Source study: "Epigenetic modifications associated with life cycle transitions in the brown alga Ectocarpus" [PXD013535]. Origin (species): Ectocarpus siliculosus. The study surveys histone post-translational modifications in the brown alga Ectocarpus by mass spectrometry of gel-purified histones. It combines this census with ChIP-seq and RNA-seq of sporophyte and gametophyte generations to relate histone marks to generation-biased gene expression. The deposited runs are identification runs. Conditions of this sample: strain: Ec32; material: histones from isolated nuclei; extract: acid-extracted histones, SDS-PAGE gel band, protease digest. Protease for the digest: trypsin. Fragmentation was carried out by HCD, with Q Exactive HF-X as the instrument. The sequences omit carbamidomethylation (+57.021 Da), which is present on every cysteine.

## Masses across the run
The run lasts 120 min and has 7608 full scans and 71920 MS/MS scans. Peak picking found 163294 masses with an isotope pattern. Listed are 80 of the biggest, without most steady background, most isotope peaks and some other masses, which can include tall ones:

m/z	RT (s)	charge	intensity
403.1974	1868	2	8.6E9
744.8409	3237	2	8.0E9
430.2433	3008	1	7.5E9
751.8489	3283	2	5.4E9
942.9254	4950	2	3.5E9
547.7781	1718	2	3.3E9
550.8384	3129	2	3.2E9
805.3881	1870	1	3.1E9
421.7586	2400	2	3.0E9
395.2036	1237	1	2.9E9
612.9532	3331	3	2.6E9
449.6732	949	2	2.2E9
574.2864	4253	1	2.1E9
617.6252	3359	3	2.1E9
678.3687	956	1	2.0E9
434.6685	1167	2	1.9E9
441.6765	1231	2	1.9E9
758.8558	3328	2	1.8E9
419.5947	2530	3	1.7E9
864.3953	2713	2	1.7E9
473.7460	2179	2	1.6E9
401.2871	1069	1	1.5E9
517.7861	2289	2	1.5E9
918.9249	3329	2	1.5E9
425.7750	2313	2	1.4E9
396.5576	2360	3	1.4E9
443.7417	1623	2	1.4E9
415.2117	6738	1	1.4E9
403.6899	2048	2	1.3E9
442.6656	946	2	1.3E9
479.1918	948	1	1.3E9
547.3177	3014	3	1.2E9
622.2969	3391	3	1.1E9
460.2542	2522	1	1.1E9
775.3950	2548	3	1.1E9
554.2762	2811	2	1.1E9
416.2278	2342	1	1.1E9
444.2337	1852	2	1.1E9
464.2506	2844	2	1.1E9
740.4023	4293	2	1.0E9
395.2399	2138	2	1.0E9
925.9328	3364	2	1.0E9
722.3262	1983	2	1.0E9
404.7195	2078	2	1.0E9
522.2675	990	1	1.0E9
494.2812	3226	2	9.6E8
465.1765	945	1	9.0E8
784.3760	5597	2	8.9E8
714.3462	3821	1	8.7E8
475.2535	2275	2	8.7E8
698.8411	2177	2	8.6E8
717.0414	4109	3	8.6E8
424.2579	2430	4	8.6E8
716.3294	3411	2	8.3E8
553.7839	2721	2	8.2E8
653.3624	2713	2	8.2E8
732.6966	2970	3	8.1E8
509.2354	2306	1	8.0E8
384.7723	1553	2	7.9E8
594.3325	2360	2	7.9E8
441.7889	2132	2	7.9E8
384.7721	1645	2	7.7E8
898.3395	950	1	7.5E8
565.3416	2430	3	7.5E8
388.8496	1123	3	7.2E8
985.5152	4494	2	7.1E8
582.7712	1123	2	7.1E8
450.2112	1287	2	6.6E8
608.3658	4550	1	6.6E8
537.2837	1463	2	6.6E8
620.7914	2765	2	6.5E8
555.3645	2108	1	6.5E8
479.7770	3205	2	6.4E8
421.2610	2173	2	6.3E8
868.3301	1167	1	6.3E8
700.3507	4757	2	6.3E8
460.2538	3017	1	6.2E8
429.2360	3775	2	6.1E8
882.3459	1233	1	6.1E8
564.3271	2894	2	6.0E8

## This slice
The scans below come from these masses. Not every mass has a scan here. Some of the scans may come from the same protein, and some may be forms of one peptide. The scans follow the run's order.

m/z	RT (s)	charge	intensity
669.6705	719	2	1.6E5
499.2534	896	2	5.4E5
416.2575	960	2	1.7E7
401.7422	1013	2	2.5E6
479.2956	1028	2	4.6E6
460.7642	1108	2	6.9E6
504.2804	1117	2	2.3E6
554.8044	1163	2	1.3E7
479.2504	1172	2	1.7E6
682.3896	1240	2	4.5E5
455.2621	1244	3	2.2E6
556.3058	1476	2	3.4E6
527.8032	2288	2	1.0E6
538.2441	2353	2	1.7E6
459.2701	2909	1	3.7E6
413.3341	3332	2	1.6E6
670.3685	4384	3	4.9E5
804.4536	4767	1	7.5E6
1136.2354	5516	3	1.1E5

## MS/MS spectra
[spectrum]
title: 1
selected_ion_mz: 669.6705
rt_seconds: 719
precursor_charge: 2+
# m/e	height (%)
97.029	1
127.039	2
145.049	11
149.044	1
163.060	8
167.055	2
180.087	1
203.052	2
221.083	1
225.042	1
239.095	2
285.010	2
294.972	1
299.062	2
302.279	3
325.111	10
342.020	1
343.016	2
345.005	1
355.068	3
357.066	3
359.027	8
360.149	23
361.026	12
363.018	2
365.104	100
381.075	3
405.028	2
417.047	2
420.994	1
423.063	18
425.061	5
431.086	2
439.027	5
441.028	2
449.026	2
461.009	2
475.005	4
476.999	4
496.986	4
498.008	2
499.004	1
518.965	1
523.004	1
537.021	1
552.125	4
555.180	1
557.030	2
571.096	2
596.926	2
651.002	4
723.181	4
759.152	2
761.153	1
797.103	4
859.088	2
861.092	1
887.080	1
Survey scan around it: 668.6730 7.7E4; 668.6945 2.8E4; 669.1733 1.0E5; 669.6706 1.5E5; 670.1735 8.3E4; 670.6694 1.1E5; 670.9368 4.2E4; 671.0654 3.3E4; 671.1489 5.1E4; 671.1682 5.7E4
Ranking: unassigned

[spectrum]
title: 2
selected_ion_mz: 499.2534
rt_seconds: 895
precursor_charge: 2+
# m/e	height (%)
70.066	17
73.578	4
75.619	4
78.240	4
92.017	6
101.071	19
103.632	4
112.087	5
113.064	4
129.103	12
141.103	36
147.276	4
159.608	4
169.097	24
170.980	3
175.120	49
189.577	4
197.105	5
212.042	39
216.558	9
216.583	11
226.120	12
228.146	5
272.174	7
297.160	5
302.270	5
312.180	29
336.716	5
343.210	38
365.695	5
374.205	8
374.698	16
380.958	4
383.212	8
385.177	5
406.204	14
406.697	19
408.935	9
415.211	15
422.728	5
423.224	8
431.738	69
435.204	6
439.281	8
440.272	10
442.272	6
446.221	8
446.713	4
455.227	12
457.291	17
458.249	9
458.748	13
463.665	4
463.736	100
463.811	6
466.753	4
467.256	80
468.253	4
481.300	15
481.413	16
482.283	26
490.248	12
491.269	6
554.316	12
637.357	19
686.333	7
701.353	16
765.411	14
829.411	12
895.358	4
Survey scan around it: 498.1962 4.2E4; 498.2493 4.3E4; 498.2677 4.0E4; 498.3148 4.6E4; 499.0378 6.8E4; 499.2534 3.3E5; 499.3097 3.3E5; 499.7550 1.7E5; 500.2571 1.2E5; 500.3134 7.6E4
Ranking:
- APQM(ox)NKHR, probability 99%
Fragment ions:
70.066  imm. P
101.071  imm. Q
112.087  imm. R-NH3
141.103  a2
169.097  b2
175.120  y1
297.160  b3
312.180  y2
383.212  y6-CH4SO^2
406.697  y6-NH3^2
415.211  y6^2
431.738  y7-CH4SO^2
440.272  y3
455.227  y7-NH3^2
463.736  y7^2
467.256  prec-CH4SO^2
490.248  prec-H2O^2
554.316  y4
637.357  y5-CH4SO
686.333  b6
701.353  y5
765.411  y6-CH4SO
829.411  y6

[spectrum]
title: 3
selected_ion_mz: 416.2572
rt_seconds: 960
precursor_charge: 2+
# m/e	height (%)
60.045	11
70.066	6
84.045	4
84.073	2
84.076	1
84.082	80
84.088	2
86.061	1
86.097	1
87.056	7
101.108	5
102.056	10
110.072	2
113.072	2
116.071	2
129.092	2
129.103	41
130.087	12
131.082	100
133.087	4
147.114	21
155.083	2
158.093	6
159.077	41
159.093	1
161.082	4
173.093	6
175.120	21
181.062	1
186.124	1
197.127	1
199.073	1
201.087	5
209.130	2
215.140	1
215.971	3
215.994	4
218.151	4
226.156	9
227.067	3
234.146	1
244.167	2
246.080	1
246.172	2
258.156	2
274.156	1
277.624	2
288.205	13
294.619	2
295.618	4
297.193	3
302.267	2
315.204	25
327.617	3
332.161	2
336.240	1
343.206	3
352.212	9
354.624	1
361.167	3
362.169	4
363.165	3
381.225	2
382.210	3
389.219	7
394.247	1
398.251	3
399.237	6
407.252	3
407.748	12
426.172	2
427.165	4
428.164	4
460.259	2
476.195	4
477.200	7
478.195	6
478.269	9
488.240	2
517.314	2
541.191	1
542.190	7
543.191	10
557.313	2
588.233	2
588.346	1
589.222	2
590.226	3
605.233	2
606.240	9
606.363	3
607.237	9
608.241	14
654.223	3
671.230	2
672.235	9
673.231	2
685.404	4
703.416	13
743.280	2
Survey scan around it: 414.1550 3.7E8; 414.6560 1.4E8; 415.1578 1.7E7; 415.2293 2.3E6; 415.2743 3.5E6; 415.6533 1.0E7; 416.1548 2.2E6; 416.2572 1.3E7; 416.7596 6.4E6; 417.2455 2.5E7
Ranking:
- KPKYPAK, probability 99%
Fragment ions:
70.066  imm. P
84.082  imm. K-NH3
101.108  a1
129.103  y1-H2O
130.087  y1-NH3
147.114  y1
209.130  b2-NH3
218.151  y2
226.156  b2
297.193  y3-H2O
315.204  y3
332.161  int(YPA)
336.240  b3-H2O
343.206  b6^2
352.212  y6^2
389.219  int(PKY)
407.252  prec-H2O^2
407.748  prec-NH3^2
460.259  y4-H2O
478.269  y4
517.314  b4
557.313  int(PKYPA)
606.363  y5
685.404  b6
703.416  y6

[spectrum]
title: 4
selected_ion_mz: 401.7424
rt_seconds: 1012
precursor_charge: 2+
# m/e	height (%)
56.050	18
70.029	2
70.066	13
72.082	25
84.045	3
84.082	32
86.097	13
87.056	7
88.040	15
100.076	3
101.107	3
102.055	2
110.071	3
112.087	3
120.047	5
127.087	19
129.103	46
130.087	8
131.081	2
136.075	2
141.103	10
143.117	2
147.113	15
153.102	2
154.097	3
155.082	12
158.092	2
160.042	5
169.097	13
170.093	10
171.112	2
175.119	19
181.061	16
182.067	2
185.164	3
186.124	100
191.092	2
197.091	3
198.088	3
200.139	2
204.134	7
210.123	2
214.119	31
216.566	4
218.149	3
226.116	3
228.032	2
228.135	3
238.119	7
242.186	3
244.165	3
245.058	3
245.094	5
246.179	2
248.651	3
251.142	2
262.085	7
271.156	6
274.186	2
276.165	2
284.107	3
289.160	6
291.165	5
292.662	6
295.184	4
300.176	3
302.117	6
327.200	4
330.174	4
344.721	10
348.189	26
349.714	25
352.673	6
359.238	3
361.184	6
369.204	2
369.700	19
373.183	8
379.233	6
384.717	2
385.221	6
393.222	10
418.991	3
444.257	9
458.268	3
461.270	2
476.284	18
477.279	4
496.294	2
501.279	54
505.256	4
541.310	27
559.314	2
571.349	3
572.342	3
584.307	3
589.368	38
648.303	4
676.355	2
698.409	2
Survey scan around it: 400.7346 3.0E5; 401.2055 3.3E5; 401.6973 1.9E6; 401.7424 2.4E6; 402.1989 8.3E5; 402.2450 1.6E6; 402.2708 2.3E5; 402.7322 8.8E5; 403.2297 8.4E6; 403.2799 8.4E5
Ranking:
- NVLKGSGK, probability 99%
Fragment ions:
72.082  imm. V
84.082  imm. K-NH3
86.097  imm. L/I
87.056  a1
101.107  imm. K
129.103  y1-H2O
130.087  y1-NH3
147.113  y1
186.124  a2
197.091  b2-NH3
204.134  y2
214.119  b2
291.165  y3
295.184  y6^2
300.176  b6^2
327.200  b3
330.174  y4-H2O
344.721  y7^2
348.189  y4
458.268  y5-H2O
476.284  y5
572.342  y6-NH3
589.368  y6

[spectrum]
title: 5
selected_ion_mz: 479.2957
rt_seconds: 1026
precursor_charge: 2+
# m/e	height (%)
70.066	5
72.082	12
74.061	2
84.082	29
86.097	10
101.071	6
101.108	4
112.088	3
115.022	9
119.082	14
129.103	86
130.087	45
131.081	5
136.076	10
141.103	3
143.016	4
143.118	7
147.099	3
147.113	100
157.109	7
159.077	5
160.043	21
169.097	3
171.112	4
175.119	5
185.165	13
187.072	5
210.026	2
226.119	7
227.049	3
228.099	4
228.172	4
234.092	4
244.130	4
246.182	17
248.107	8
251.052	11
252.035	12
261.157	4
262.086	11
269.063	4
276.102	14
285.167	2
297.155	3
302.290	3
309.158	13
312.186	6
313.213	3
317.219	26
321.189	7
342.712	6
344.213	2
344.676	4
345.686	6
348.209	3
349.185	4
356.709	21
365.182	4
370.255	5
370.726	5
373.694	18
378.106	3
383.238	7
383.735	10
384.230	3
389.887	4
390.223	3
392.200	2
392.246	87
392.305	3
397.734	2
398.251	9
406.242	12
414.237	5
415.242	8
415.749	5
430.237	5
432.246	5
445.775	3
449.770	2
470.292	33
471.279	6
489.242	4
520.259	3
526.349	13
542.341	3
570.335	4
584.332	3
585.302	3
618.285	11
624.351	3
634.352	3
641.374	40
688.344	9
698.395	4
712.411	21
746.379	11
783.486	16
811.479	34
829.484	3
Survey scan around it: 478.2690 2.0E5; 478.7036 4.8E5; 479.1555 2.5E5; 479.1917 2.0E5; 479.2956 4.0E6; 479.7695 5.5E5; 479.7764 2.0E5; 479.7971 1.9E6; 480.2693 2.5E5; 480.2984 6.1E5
Ranking:
- RQIKDAVK, probability 99%
Fragment ions:
72.082  imm. V
84.082  imm. K-NH3
86.097  imm. L/I
101.071  imm. Q
101.108  imm. K
112.088  imm. R-NH3
129.103  y1-H2O
130.087  y1-NH3
143.118  int(AV-CO)
147.113  y1
159.077  int(DA-CO)
171.112  int(AV)
187.072  int(DA)
228.172  y2-H2O
244.130  int(KD)
246.182  y2
285.167  b2
312.186  b5-H2O^2
317.219  y3
321.189  b5^2
356.709  b6^2
370.255  a3
397.734  b7-NH3^2
398.251  b3
406.242  b7^2
414.237  y4-H2O
432.246  y4
470.292  prec-H2O^2
526.349  b4
624.351  b5-NH3
641.374  b5
712.411  b6
783.486  a7
811.479  b7

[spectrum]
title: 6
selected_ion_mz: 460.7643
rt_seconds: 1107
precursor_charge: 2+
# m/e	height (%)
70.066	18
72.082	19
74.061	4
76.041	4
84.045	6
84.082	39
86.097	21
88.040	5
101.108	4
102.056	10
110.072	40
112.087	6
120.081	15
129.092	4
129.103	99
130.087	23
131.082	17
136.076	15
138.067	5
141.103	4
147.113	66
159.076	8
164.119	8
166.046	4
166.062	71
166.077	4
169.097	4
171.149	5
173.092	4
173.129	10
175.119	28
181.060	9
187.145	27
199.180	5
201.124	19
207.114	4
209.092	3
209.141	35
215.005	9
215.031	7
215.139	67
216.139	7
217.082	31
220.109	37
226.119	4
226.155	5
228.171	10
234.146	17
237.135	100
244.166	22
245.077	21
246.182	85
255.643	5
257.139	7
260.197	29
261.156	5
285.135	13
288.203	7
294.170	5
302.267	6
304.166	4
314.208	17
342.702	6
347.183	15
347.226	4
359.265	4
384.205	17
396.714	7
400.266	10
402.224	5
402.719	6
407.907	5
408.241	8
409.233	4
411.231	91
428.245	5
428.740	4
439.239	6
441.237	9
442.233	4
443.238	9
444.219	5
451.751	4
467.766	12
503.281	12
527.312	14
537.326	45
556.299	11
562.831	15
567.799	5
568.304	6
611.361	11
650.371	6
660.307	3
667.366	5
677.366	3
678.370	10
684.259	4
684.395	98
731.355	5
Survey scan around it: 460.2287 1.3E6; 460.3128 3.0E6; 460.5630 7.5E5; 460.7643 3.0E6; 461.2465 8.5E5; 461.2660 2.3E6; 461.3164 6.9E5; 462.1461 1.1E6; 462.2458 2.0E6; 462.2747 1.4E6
Ranking:
- VHFHRPK, probability 99%
Fragment ions:
70.066  imm. P
72.082  imm. V
84.082  imm. K-NH3
101.108  imm. K
110.072  imm. H
112.087  imm. R-NH3
120.081  imm. F
129.103  y1-H2O
130.087  y1-NH3
147.113  y1
209.141  a2
226.155  y2-H2O
237.135  b2
244.166  y2
342.702  y5^2
384.205  b3
400.266  y3
402.719  y6-NH3^2
411.231  y6^2
441.237  int(FHR)
537.326  y4
667.366  y5-NH3
677.366  b5
684.395  y5

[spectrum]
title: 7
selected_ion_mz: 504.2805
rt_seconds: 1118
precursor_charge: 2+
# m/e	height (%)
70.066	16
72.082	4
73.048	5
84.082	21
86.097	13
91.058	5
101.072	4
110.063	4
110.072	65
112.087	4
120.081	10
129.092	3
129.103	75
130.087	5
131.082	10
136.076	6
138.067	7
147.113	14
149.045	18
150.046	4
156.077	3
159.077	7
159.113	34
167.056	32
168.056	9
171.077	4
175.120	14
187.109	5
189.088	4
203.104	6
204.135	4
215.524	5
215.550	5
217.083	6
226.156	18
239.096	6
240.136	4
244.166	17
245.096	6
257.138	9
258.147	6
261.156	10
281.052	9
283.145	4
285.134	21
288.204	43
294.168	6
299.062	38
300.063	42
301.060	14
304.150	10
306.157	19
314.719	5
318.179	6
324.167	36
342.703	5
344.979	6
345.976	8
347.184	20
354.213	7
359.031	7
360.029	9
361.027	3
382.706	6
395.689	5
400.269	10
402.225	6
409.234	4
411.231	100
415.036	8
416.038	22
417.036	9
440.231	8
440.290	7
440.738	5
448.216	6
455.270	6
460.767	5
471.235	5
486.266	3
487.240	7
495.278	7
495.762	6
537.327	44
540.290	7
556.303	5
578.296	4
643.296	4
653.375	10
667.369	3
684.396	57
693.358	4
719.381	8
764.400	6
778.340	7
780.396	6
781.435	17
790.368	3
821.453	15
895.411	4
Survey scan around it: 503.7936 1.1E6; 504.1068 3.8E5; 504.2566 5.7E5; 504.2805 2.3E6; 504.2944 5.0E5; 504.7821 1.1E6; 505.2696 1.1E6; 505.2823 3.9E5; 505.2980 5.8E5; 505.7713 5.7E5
Relative to scan 6, this peptide measures about 87.03 Da heavier. Recurring here: scan 6's y1, y2, y3, y4, y5, y5^2 and y6^2. Moved by the same mass: scan 6's b2 to 324.167 (b3 here), b3 to 471.235 (b4 here), b5 to 764.400 (b6 here).
Ranking:
- SVHFHRPK, probability 99%
Fragment ions:
70.066  imm. P
72.082  imm. V
84.082  imm. K-NH3
110.072  imm. H
112.087  imm. R-NH3
120.081  imm. F
129.103  y1-H2O
130.087  y1-NH3
147.113  y1
159.113  a2
187.109  b2
226.156  y2-H2O
244.166  y2
306.157  b3-H2O
324.167  b3
342.703  y5^2
382.706  b6^2
400.269  y3
411.231  y6^2
460.767  y7^2
471.235  b4
495.278  prec-H2O^2
495.762  prec-NH3^2
537.327  y4
578.296  int(HFHR)
667.369  y5-NH3
684.396  y5
764.400  b6
821.453  y6

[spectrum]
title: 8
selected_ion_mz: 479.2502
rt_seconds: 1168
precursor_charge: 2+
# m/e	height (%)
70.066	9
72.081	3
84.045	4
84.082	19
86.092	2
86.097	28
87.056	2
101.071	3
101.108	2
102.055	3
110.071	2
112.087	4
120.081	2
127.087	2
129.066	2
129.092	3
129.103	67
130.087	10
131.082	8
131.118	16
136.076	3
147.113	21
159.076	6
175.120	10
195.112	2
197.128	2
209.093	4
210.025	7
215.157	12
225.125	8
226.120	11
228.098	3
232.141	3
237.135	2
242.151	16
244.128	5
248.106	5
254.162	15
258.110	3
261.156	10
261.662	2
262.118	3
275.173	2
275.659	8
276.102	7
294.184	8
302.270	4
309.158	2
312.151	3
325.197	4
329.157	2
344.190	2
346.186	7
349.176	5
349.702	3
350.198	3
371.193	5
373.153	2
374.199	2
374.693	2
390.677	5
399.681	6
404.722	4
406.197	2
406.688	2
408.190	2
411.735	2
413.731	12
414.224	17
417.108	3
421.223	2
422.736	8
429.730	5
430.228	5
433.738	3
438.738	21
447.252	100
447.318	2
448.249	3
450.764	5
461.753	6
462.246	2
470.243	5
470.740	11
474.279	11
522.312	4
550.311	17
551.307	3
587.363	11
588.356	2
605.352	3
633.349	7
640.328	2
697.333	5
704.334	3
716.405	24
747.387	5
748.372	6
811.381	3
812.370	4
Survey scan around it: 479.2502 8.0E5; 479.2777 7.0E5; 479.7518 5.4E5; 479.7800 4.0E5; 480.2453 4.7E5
Ranking:
- PRAPQM(ox)NK, probability 95%
Fragment ions:
70.066  imm. P
84.045  imm. Q-NH3
84.082  imm. K-NH3
87.056  imm. N
101.071  imm. Q
101.108  imm. K
112.087  imm. R-NH3
129.103  y1-H2O
130.087  y1-NH3
147.113  y1
237.135  b2-NH3
244.128  y2-NH3
254.162  b2
261.156  y2
275.659  b5^2
325.197  b3
344.190  y3-CH4SO
349.176  b6^2
406.197  b7^2
408.190  y3
447.252  prec-CH4SO^2
470.243  prec-H2O^2
470.740  prec-NH3^2
522.312  a5
550.311  b5
633.349  b6-CH4SO
697.333  b6
704.334  y6
747.387  b7-CH4SO
811.381  b7

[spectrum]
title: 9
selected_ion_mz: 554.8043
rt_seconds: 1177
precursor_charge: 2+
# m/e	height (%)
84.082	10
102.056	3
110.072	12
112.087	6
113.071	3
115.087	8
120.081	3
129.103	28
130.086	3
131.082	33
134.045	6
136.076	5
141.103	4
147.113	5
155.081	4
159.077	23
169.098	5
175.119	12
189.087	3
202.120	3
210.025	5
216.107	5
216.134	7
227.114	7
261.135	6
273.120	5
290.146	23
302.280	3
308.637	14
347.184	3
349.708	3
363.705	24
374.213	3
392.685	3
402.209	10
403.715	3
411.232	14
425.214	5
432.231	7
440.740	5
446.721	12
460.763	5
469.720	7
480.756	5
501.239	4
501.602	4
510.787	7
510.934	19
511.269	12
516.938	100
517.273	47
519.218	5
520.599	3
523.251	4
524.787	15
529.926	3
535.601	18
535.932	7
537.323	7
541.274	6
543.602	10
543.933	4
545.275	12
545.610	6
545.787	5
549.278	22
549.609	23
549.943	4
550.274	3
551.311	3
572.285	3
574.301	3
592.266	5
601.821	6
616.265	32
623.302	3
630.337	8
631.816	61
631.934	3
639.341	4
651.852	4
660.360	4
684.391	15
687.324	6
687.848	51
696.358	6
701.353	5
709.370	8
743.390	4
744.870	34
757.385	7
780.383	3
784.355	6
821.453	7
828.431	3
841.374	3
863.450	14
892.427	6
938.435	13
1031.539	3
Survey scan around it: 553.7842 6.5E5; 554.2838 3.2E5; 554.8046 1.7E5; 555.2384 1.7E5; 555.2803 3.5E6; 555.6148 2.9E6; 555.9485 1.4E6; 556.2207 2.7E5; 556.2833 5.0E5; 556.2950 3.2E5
Against scan 7, the neutral mass is about 101.05 Da heavier. Shared peaks include scan 7's y1, y4, y5, y6, y6^2 and y7^2. Moved by the same mass: scan 7's b3 to 425.214 (b4 here), b4 to 572.285 (b5 here).
Ranking:
- TSVHFHRPK, probability 90%
Fragment ions:
84.082  imm. K-NH3
110.072  imm. H
112.087  imm. R-NH3
120.081  imm. F
129.103  y1-H2O
130.086  y1-NH3
147.113  y1
189.087  b2
411.232  y6^2
425.214  b4
460.763  y7^2
537.323  y4
572.285  b5
684.391  y5
821.453  y6

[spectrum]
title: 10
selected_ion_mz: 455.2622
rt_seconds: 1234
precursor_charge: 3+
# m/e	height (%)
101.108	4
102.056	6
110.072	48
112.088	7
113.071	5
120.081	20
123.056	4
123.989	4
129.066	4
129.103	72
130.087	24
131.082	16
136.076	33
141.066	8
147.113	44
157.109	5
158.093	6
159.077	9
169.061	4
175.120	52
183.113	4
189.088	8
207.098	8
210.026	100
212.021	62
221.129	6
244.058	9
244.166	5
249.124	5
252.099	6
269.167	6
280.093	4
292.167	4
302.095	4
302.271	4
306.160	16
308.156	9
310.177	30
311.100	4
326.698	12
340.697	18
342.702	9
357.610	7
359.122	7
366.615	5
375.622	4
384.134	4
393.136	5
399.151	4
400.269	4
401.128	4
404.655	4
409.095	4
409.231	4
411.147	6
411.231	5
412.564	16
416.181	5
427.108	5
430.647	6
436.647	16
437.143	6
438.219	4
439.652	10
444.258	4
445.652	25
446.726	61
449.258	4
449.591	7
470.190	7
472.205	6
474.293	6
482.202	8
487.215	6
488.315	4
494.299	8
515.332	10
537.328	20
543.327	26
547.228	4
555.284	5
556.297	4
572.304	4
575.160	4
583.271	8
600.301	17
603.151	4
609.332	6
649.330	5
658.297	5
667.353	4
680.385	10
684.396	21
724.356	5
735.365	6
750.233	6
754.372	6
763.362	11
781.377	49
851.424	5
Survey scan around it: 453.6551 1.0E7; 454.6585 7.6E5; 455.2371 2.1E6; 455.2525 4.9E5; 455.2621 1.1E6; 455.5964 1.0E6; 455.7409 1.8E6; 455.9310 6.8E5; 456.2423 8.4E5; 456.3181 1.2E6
Against scan 9, the neutral mass is about 255.17 Da heavier. Shared peaks include that scan's y1, y4, y5 and y6^2. Shifted by that mass: scan 9's b2 to 444.258 (b4 here), b4 to 680.385 (b6 here).
Ranking:
- VRTSVHFHRPK, probability 98%
Fragment ions:
101.108  imm. K
110.072  imm. H
112.088  imm. R-NH3
120.081  imm. F
129.103  y1-H2O
130.087  y1-NH3
147.113  y1
244.166  y2
269.167  y4^2
340.697  b6^2
342.702  y5^2
400.269  y3
411.231  y6^2
444.258  b4
449.258  prec-H2O^3
449.591  prec-NH3^3
515.332  a5
537.328  y4
543.327  b5
680.385  b6
684.396  y5

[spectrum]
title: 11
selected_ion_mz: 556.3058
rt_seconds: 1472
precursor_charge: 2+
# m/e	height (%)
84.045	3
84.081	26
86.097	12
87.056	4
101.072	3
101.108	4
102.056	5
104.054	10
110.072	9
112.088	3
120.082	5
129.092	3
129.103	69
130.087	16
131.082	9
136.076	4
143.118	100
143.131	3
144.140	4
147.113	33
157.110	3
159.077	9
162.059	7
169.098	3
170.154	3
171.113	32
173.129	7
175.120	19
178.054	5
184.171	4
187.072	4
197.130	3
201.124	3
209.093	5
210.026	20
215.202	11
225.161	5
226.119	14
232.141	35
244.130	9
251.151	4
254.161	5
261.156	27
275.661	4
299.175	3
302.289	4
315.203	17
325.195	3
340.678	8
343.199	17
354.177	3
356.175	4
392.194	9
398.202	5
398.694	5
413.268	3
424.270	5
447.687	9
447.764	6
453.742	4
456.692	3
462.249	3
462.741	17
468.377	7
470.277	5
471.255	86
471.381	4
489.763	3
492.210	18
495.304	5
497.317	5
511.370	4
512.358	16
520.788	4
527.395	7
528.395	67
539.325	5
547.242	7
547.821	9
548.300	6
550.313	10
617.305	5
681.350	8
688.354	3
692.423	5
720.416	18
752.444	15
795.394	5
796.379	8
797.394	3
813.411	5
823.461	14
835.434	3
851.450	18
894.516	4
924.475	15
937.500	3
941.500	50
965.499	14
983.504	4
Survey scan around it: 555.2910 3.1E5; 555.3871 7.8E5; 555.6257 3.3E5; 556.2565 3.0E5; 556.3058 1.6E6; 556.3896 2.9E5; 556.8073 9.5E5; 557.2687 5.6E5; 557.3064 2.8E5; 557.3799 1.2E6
Against scan 8, this peptide measures about 154.11 Da heavier. Shared peaks include that scan's y1 and y2. Shifted by that mass: scan 8's b6 to 851.450 (b8 here), b7 to 965.499 (b9 here).
Ranking:
- AVPRAPQMNK, probability 99%
Fragment ions:
84.045  imm. Q-NH3
84.081  imm. K-NH3
87.056  imm. N
101.072  imm. Q
101.108  imm. K
104.054  imm. M
112.088  imm. R-NH3
129.103  y1-H2O
130.087  y1-NH3
143.118  a2
147.113  y1
169.098  int(AP)
171.113  b2
197.130  int(VP)
226.119  int(PQ)
244.130  y2-NH3
254.161  int(PR)
261.156  y2
392.194  y3
424.270  b4
462.741  y8-NH3^2
471.255  y8^2
495.304  b5
520.788  y9^2
550.313  int(PRAPQ)
617.305  y5
681.350  int(PRAPQM)
692.423  a7
720.416  b7
823.461  a8
851.450  b8
924.475  y8-NH3
937.500  a9
941.500  y8
965.499  b9

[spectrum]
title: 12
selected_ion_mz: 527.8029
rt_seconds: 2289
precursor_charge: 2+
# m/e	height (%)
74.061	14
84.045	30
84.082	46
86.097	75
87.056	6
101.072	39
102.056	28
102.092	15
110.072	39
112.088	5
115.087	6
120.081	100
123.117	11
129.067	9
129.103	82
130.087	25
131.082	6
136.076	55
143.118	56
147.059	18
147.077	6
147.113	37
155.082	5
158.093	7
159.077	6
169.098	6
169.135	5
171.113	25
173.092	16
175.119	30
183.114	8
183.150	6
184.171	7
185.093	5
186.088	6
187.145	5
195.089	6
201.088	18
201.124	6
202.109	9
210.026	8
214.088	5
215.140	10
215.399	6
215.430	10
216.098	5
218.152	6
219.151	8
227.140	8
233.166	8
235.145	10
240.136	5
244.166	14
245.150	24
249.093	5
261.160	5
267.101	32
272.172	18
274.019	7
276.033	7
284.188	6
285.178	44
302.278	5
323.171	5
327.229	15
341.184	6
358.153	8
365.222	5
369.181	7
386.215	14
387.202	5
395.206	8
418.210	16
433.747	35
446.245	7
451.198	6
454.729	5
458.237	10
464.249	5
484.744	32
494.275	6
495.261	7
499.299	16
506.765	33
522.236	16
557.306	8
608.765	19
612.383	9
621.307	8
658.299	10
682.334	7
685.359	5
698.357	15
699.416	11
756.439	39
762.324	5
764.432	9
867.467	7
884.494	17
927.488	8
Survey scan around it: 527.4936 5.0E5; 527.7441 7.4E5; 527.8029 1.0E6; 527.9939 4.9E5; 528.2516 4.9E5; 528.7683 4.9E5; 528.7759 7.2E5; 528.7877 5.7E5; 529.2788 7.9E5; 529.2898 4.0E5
Ranking:
- AVQGSILNPR, probability 99%
Fragment ions:
84.045  imm. Q-NH3
86.097  imm. L/I
87.056  imm. N
101.072  imm. Q
112.088  imm. R-NH3
143.118  a2
158.093  y1-NH3
171.113  b2
175.119  y1
272.172  y2
386.215  y3
433.747  y8-H2O^2
499.299  y4
612.383  y5
699.416  y6
756.439  y7
867.467  y8-NH3
884.494  y8

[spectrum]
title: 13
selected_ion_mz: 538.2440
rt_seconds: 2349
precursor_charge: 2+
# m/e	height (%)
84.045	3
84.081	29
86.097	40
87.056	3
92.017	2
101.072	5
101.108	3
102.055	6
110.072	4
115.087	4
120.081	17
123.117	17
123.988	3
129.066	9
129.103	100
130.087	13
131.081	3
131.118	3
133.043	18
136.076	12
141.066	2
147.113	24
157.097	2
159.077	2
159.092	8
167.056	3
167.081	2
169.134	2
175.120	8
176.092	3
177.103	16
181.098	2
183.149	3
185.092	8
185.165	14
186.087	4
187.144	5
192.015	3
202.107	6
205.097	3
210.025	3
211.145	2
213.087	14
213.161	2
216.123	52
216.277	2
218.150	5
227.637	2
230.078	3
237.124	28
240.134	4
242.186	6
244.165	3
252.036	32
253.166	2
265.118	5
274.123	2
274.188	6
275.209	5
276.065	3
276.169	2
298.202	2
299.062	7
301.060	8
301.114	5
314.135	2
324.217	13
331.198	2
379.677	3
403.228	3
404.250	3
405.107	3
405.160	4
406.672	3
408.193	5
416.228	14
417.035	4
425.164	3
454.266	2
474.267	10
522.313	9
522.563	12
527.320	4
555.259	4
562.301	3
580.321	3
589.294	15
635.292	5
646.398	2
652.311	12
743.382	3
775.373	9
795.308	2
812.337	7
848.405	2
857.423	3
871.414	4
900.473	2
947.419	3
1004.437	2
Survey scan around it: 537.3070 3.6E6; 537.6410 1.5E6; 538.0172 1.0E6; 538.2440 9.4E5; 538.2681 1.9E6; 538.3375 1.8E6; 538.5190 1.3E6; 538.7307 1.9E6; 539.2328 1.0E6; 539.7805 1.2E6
Ranking:
- AGGDWDAEVR, probability 90%
Fragment ions:
84.045  imm. E-H2O
101.072  a2
102.055  imm. E
129.066  b2
159.092  imm. W
175.120  y1
186.087  b3
274.188  y2
301.114  b4
379.677  y6-NH3^2
403.228  y3
474.267  y4
589.294  y5
775.373  y6
947.419  y8
1004.437  y9
Likely co-fragmented peptide: TYCPFCTK/2 at m/z 538.73, with y1 147.113, b2 265.118, y3 408.193, y4 555.259, y5 652.311, y6 812.337

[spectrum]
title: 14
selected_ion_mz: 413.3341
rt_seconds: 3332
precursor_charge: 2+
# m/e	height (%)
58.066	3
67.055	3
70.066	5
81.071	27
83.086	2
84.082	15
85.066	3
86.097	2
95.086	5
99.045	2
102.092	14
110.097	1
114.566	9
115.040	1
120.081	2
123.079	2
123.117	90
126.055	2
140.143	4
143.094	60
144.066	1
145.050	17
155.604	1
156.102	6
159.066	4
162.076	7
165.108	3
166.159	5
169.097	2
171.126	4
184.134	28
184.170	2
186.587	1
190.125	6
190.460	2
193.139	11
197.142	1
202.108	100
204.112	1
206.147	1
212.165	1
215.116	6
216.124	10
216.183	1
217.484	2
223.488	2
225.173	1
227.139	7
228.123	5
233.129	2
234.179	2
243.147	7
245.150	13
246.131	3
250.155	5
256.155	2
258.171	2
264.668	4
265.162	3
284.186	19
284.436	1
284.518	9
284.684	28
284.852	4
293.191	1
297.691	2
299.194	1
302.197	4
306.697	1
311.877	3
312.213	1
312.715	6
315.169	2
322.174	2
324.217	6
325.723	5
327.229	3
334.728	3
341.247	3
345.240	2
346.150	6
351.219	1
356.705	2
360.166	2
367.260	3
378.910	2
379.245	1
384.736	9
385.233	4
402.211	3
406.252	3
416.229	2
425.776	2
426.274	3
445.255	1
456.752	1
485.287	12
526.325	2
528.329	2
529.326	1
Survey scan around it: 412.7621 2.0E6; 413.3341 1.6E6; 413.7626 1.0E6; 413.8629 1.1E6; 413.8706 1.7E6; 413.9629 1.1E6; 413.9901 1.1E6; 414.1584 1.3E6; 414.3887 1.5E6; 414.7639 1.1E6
Ranking: no confident match

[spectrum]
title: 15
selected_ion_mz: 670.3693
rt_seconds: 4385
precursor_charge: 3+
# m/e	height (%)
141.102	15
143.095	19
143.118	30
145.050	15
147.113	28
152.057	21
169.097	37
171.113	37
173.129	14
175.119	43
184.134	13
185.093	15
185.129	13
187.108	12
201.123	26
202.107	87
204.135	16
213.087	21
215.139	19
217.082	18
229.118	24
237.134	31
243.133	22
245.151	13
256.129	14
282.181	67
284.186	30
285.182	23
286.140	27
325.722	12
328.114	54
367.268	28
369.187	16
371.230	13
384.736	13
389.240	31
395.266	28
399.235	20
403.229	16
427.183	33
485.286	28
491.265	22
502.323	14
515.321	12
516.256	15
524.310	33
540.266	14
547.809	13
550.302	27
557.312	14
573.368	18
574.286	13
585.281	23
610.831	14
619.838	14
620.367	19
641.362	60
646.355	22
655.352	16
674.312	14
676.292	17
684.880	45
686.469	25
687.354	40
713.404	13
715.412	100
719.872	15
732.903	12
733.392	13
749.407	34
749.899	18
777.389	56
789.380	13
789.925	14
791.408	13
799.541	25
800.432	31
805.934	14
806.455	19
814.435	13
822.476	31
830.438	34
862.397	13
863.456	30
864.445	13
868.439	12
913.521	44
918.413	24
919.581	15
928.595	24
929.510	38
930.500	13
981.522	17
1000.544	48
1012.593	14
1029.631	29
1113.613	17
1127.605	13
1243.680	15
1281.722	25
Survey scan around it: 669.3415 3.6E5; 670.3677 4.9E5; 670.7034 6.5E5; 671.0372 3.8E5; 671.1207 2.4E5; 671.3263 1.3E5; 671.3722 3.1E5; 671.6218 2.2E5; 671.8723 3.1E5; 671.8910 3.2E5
Ranking:
- LGLDLESPALAVDPEKVSR, probability 99%
Fragment ions:
143.118  a2
171.113  b2
175.119  y1
256.129  int(SPA)
282.181  int(PAL)
286.140  int(GLD)
557.312  y10^2
641.362  b6
684.880  y13^2
715.412  y6
749.407  y14^2
805.934  y15^2
830.438  y7
863.456  y16^2
929.510  y8
1000.544  y9
1113.613  y10
1281.722  y12
Likely co-fragmented peptide: VHQRVPTYLGSAEDVTELINALKK/4 at m/z 671.12, with y1 147.113, b2 237.134, b5 620.367, y7 799.541, b8 981.522, y9 1029.631

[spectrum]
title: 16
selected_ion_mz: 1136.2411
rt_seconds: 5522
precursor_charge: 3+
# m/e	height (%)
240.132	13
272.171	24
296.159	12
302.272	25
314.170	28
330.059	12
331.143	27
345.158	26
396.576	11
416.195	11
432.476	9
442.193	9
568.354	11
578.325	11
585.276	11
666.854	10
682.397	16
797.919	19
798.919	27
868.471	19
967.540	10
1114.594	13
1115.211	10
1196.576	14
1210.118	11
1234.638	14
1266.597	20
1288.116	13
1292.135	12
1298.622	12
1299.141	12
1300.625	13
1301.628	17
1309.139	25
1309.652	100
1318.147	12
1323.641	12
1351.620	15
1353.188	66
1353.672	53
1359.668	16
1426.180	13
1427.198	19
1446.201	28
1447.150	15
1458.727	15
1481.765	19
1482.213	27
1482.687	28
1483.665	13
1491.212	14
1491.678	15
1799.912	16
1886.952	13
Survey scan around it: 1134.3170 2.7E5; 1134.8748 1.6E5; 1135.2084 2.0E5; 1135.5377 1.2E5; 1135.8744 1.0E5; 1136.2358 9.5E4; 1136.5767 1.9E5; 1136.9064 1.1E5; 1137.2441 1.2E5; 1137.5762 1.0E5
Ranking:
- VACLAWSPEGTYLASGGLDEN(deam)VFVWNPAKPR via the M+1 peak, probability 85%
- something else, probability 15%
Fragment ions:
272.171  y2
331.143  b3
345.158  int(ACL)
416.195  int(ACLA)
568.354  y5
682.397  y6
868.471  y7
967.540  y8
1114.594  y9
1300.625  y24-H2O^2
1309.652  y24^2
1353.188  y25^2
1446.201  y26^2
1799.912  y16
1886.952  y17

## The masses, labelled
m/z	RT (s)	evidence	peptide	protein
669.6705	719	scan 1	not assigned	-
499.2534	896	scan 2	APQM(ox)NKHR	Large ribosomal subunit protein uL23 N-terminal domain-containing protein (D7FP15)
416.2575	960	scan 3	KPKYPAK	Large ribosomal subunit protein uL23 N-terminal domain-containing protein (D7FP15)
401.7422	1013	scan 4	NVLKGSGK	Large ribosomal subunit protein uL23 N-terminal domain-containing protein (D7FP15)
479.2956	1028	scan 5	RQIKDAVK	Large ribosomal subunit protein uL23 N-terminal domain-containing protein (D7FP15)
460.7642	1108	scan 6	VHFHRPK	Large ribosomal subunit protein uL23 N-terminal domain-containing protein (D7FP15)
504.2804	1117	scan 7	SVHFHRPK	Large ribosomal subunit protein uL23 N-terminal domain-containing protein (D7FP15)
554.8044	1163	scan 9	TSVHFHRPK	Large ribosomal subunit protein uL23 N-terminal domain-containing protein (D7FP15)
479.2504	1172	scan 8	PRAPQM(ox)NK	Large ribosomal subunit protein uL23 N-terminal domain-containing protein (D7FP15)
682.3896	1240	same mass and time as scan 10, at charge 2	VRTSVHFHRPK	Large ribosomal subunit protein uL23 N-terminal domain-containing protein (D7FP15)
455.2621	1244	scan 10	VRTSVHFHRPK	Large ribosomal subunit protein uL23 N-terminal domain-containing protein (D7FP15)
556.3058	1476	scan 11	AVPRAPQMNK	Large ribosomal subunit protein uL23 N-terminal domain-containing protein (D7FP15)
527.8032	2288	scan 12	AVQGSILNPR	Letm1 RBD domain-containing protein (D8LP03)
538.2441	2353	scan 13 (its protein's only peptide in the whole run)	AGGDWDAEVR	WD66_PHYPO66 kDa stress protein (p66) (D8LFK5) (rests on one peptide)
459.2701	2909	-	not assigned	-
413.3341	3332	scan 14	not assigned	-
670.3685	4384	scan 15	LGLDLESPALAVDPEKVSR	Letm1 RBD domain-containing protein (D8LP03)
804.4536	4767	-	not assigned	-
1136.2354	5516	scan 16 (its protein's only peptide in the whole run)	VACLAWSPEGTYLASGGLDEN(deam)VFVWNPAKPR via the M+1 peak	WD66_PHYPO66 kDa stress protein (p66) (D8LFK5) (rests on one peptide)

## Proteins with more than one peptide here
- Scans 2, 3, 4, 5, 6, 7, 8, 9, 10 and 11: 10 peptides of Large ribosomal subunit protein uL23 N-terminal domain-containing protein (Esi_0184_0026, D7FP15). These scans cover residues 16-23, 28-38, 45-63 and 95-102 of its 144 residues.
- Scans 12 and 15: 2 peptides of Letm1 RBD domain-containing protein (Esi_0052_0006, D8LP03). These scans cover residues 447-465 and 502-511 of its 615 residues.
- Scans 13 and 16: 2 peptides of WD66_PHYPO66 kDa stress protein (p66) (Esi_0015_0106, D8LFK5). These scans cover residues 547-556 and 566-596 of its 643 residues.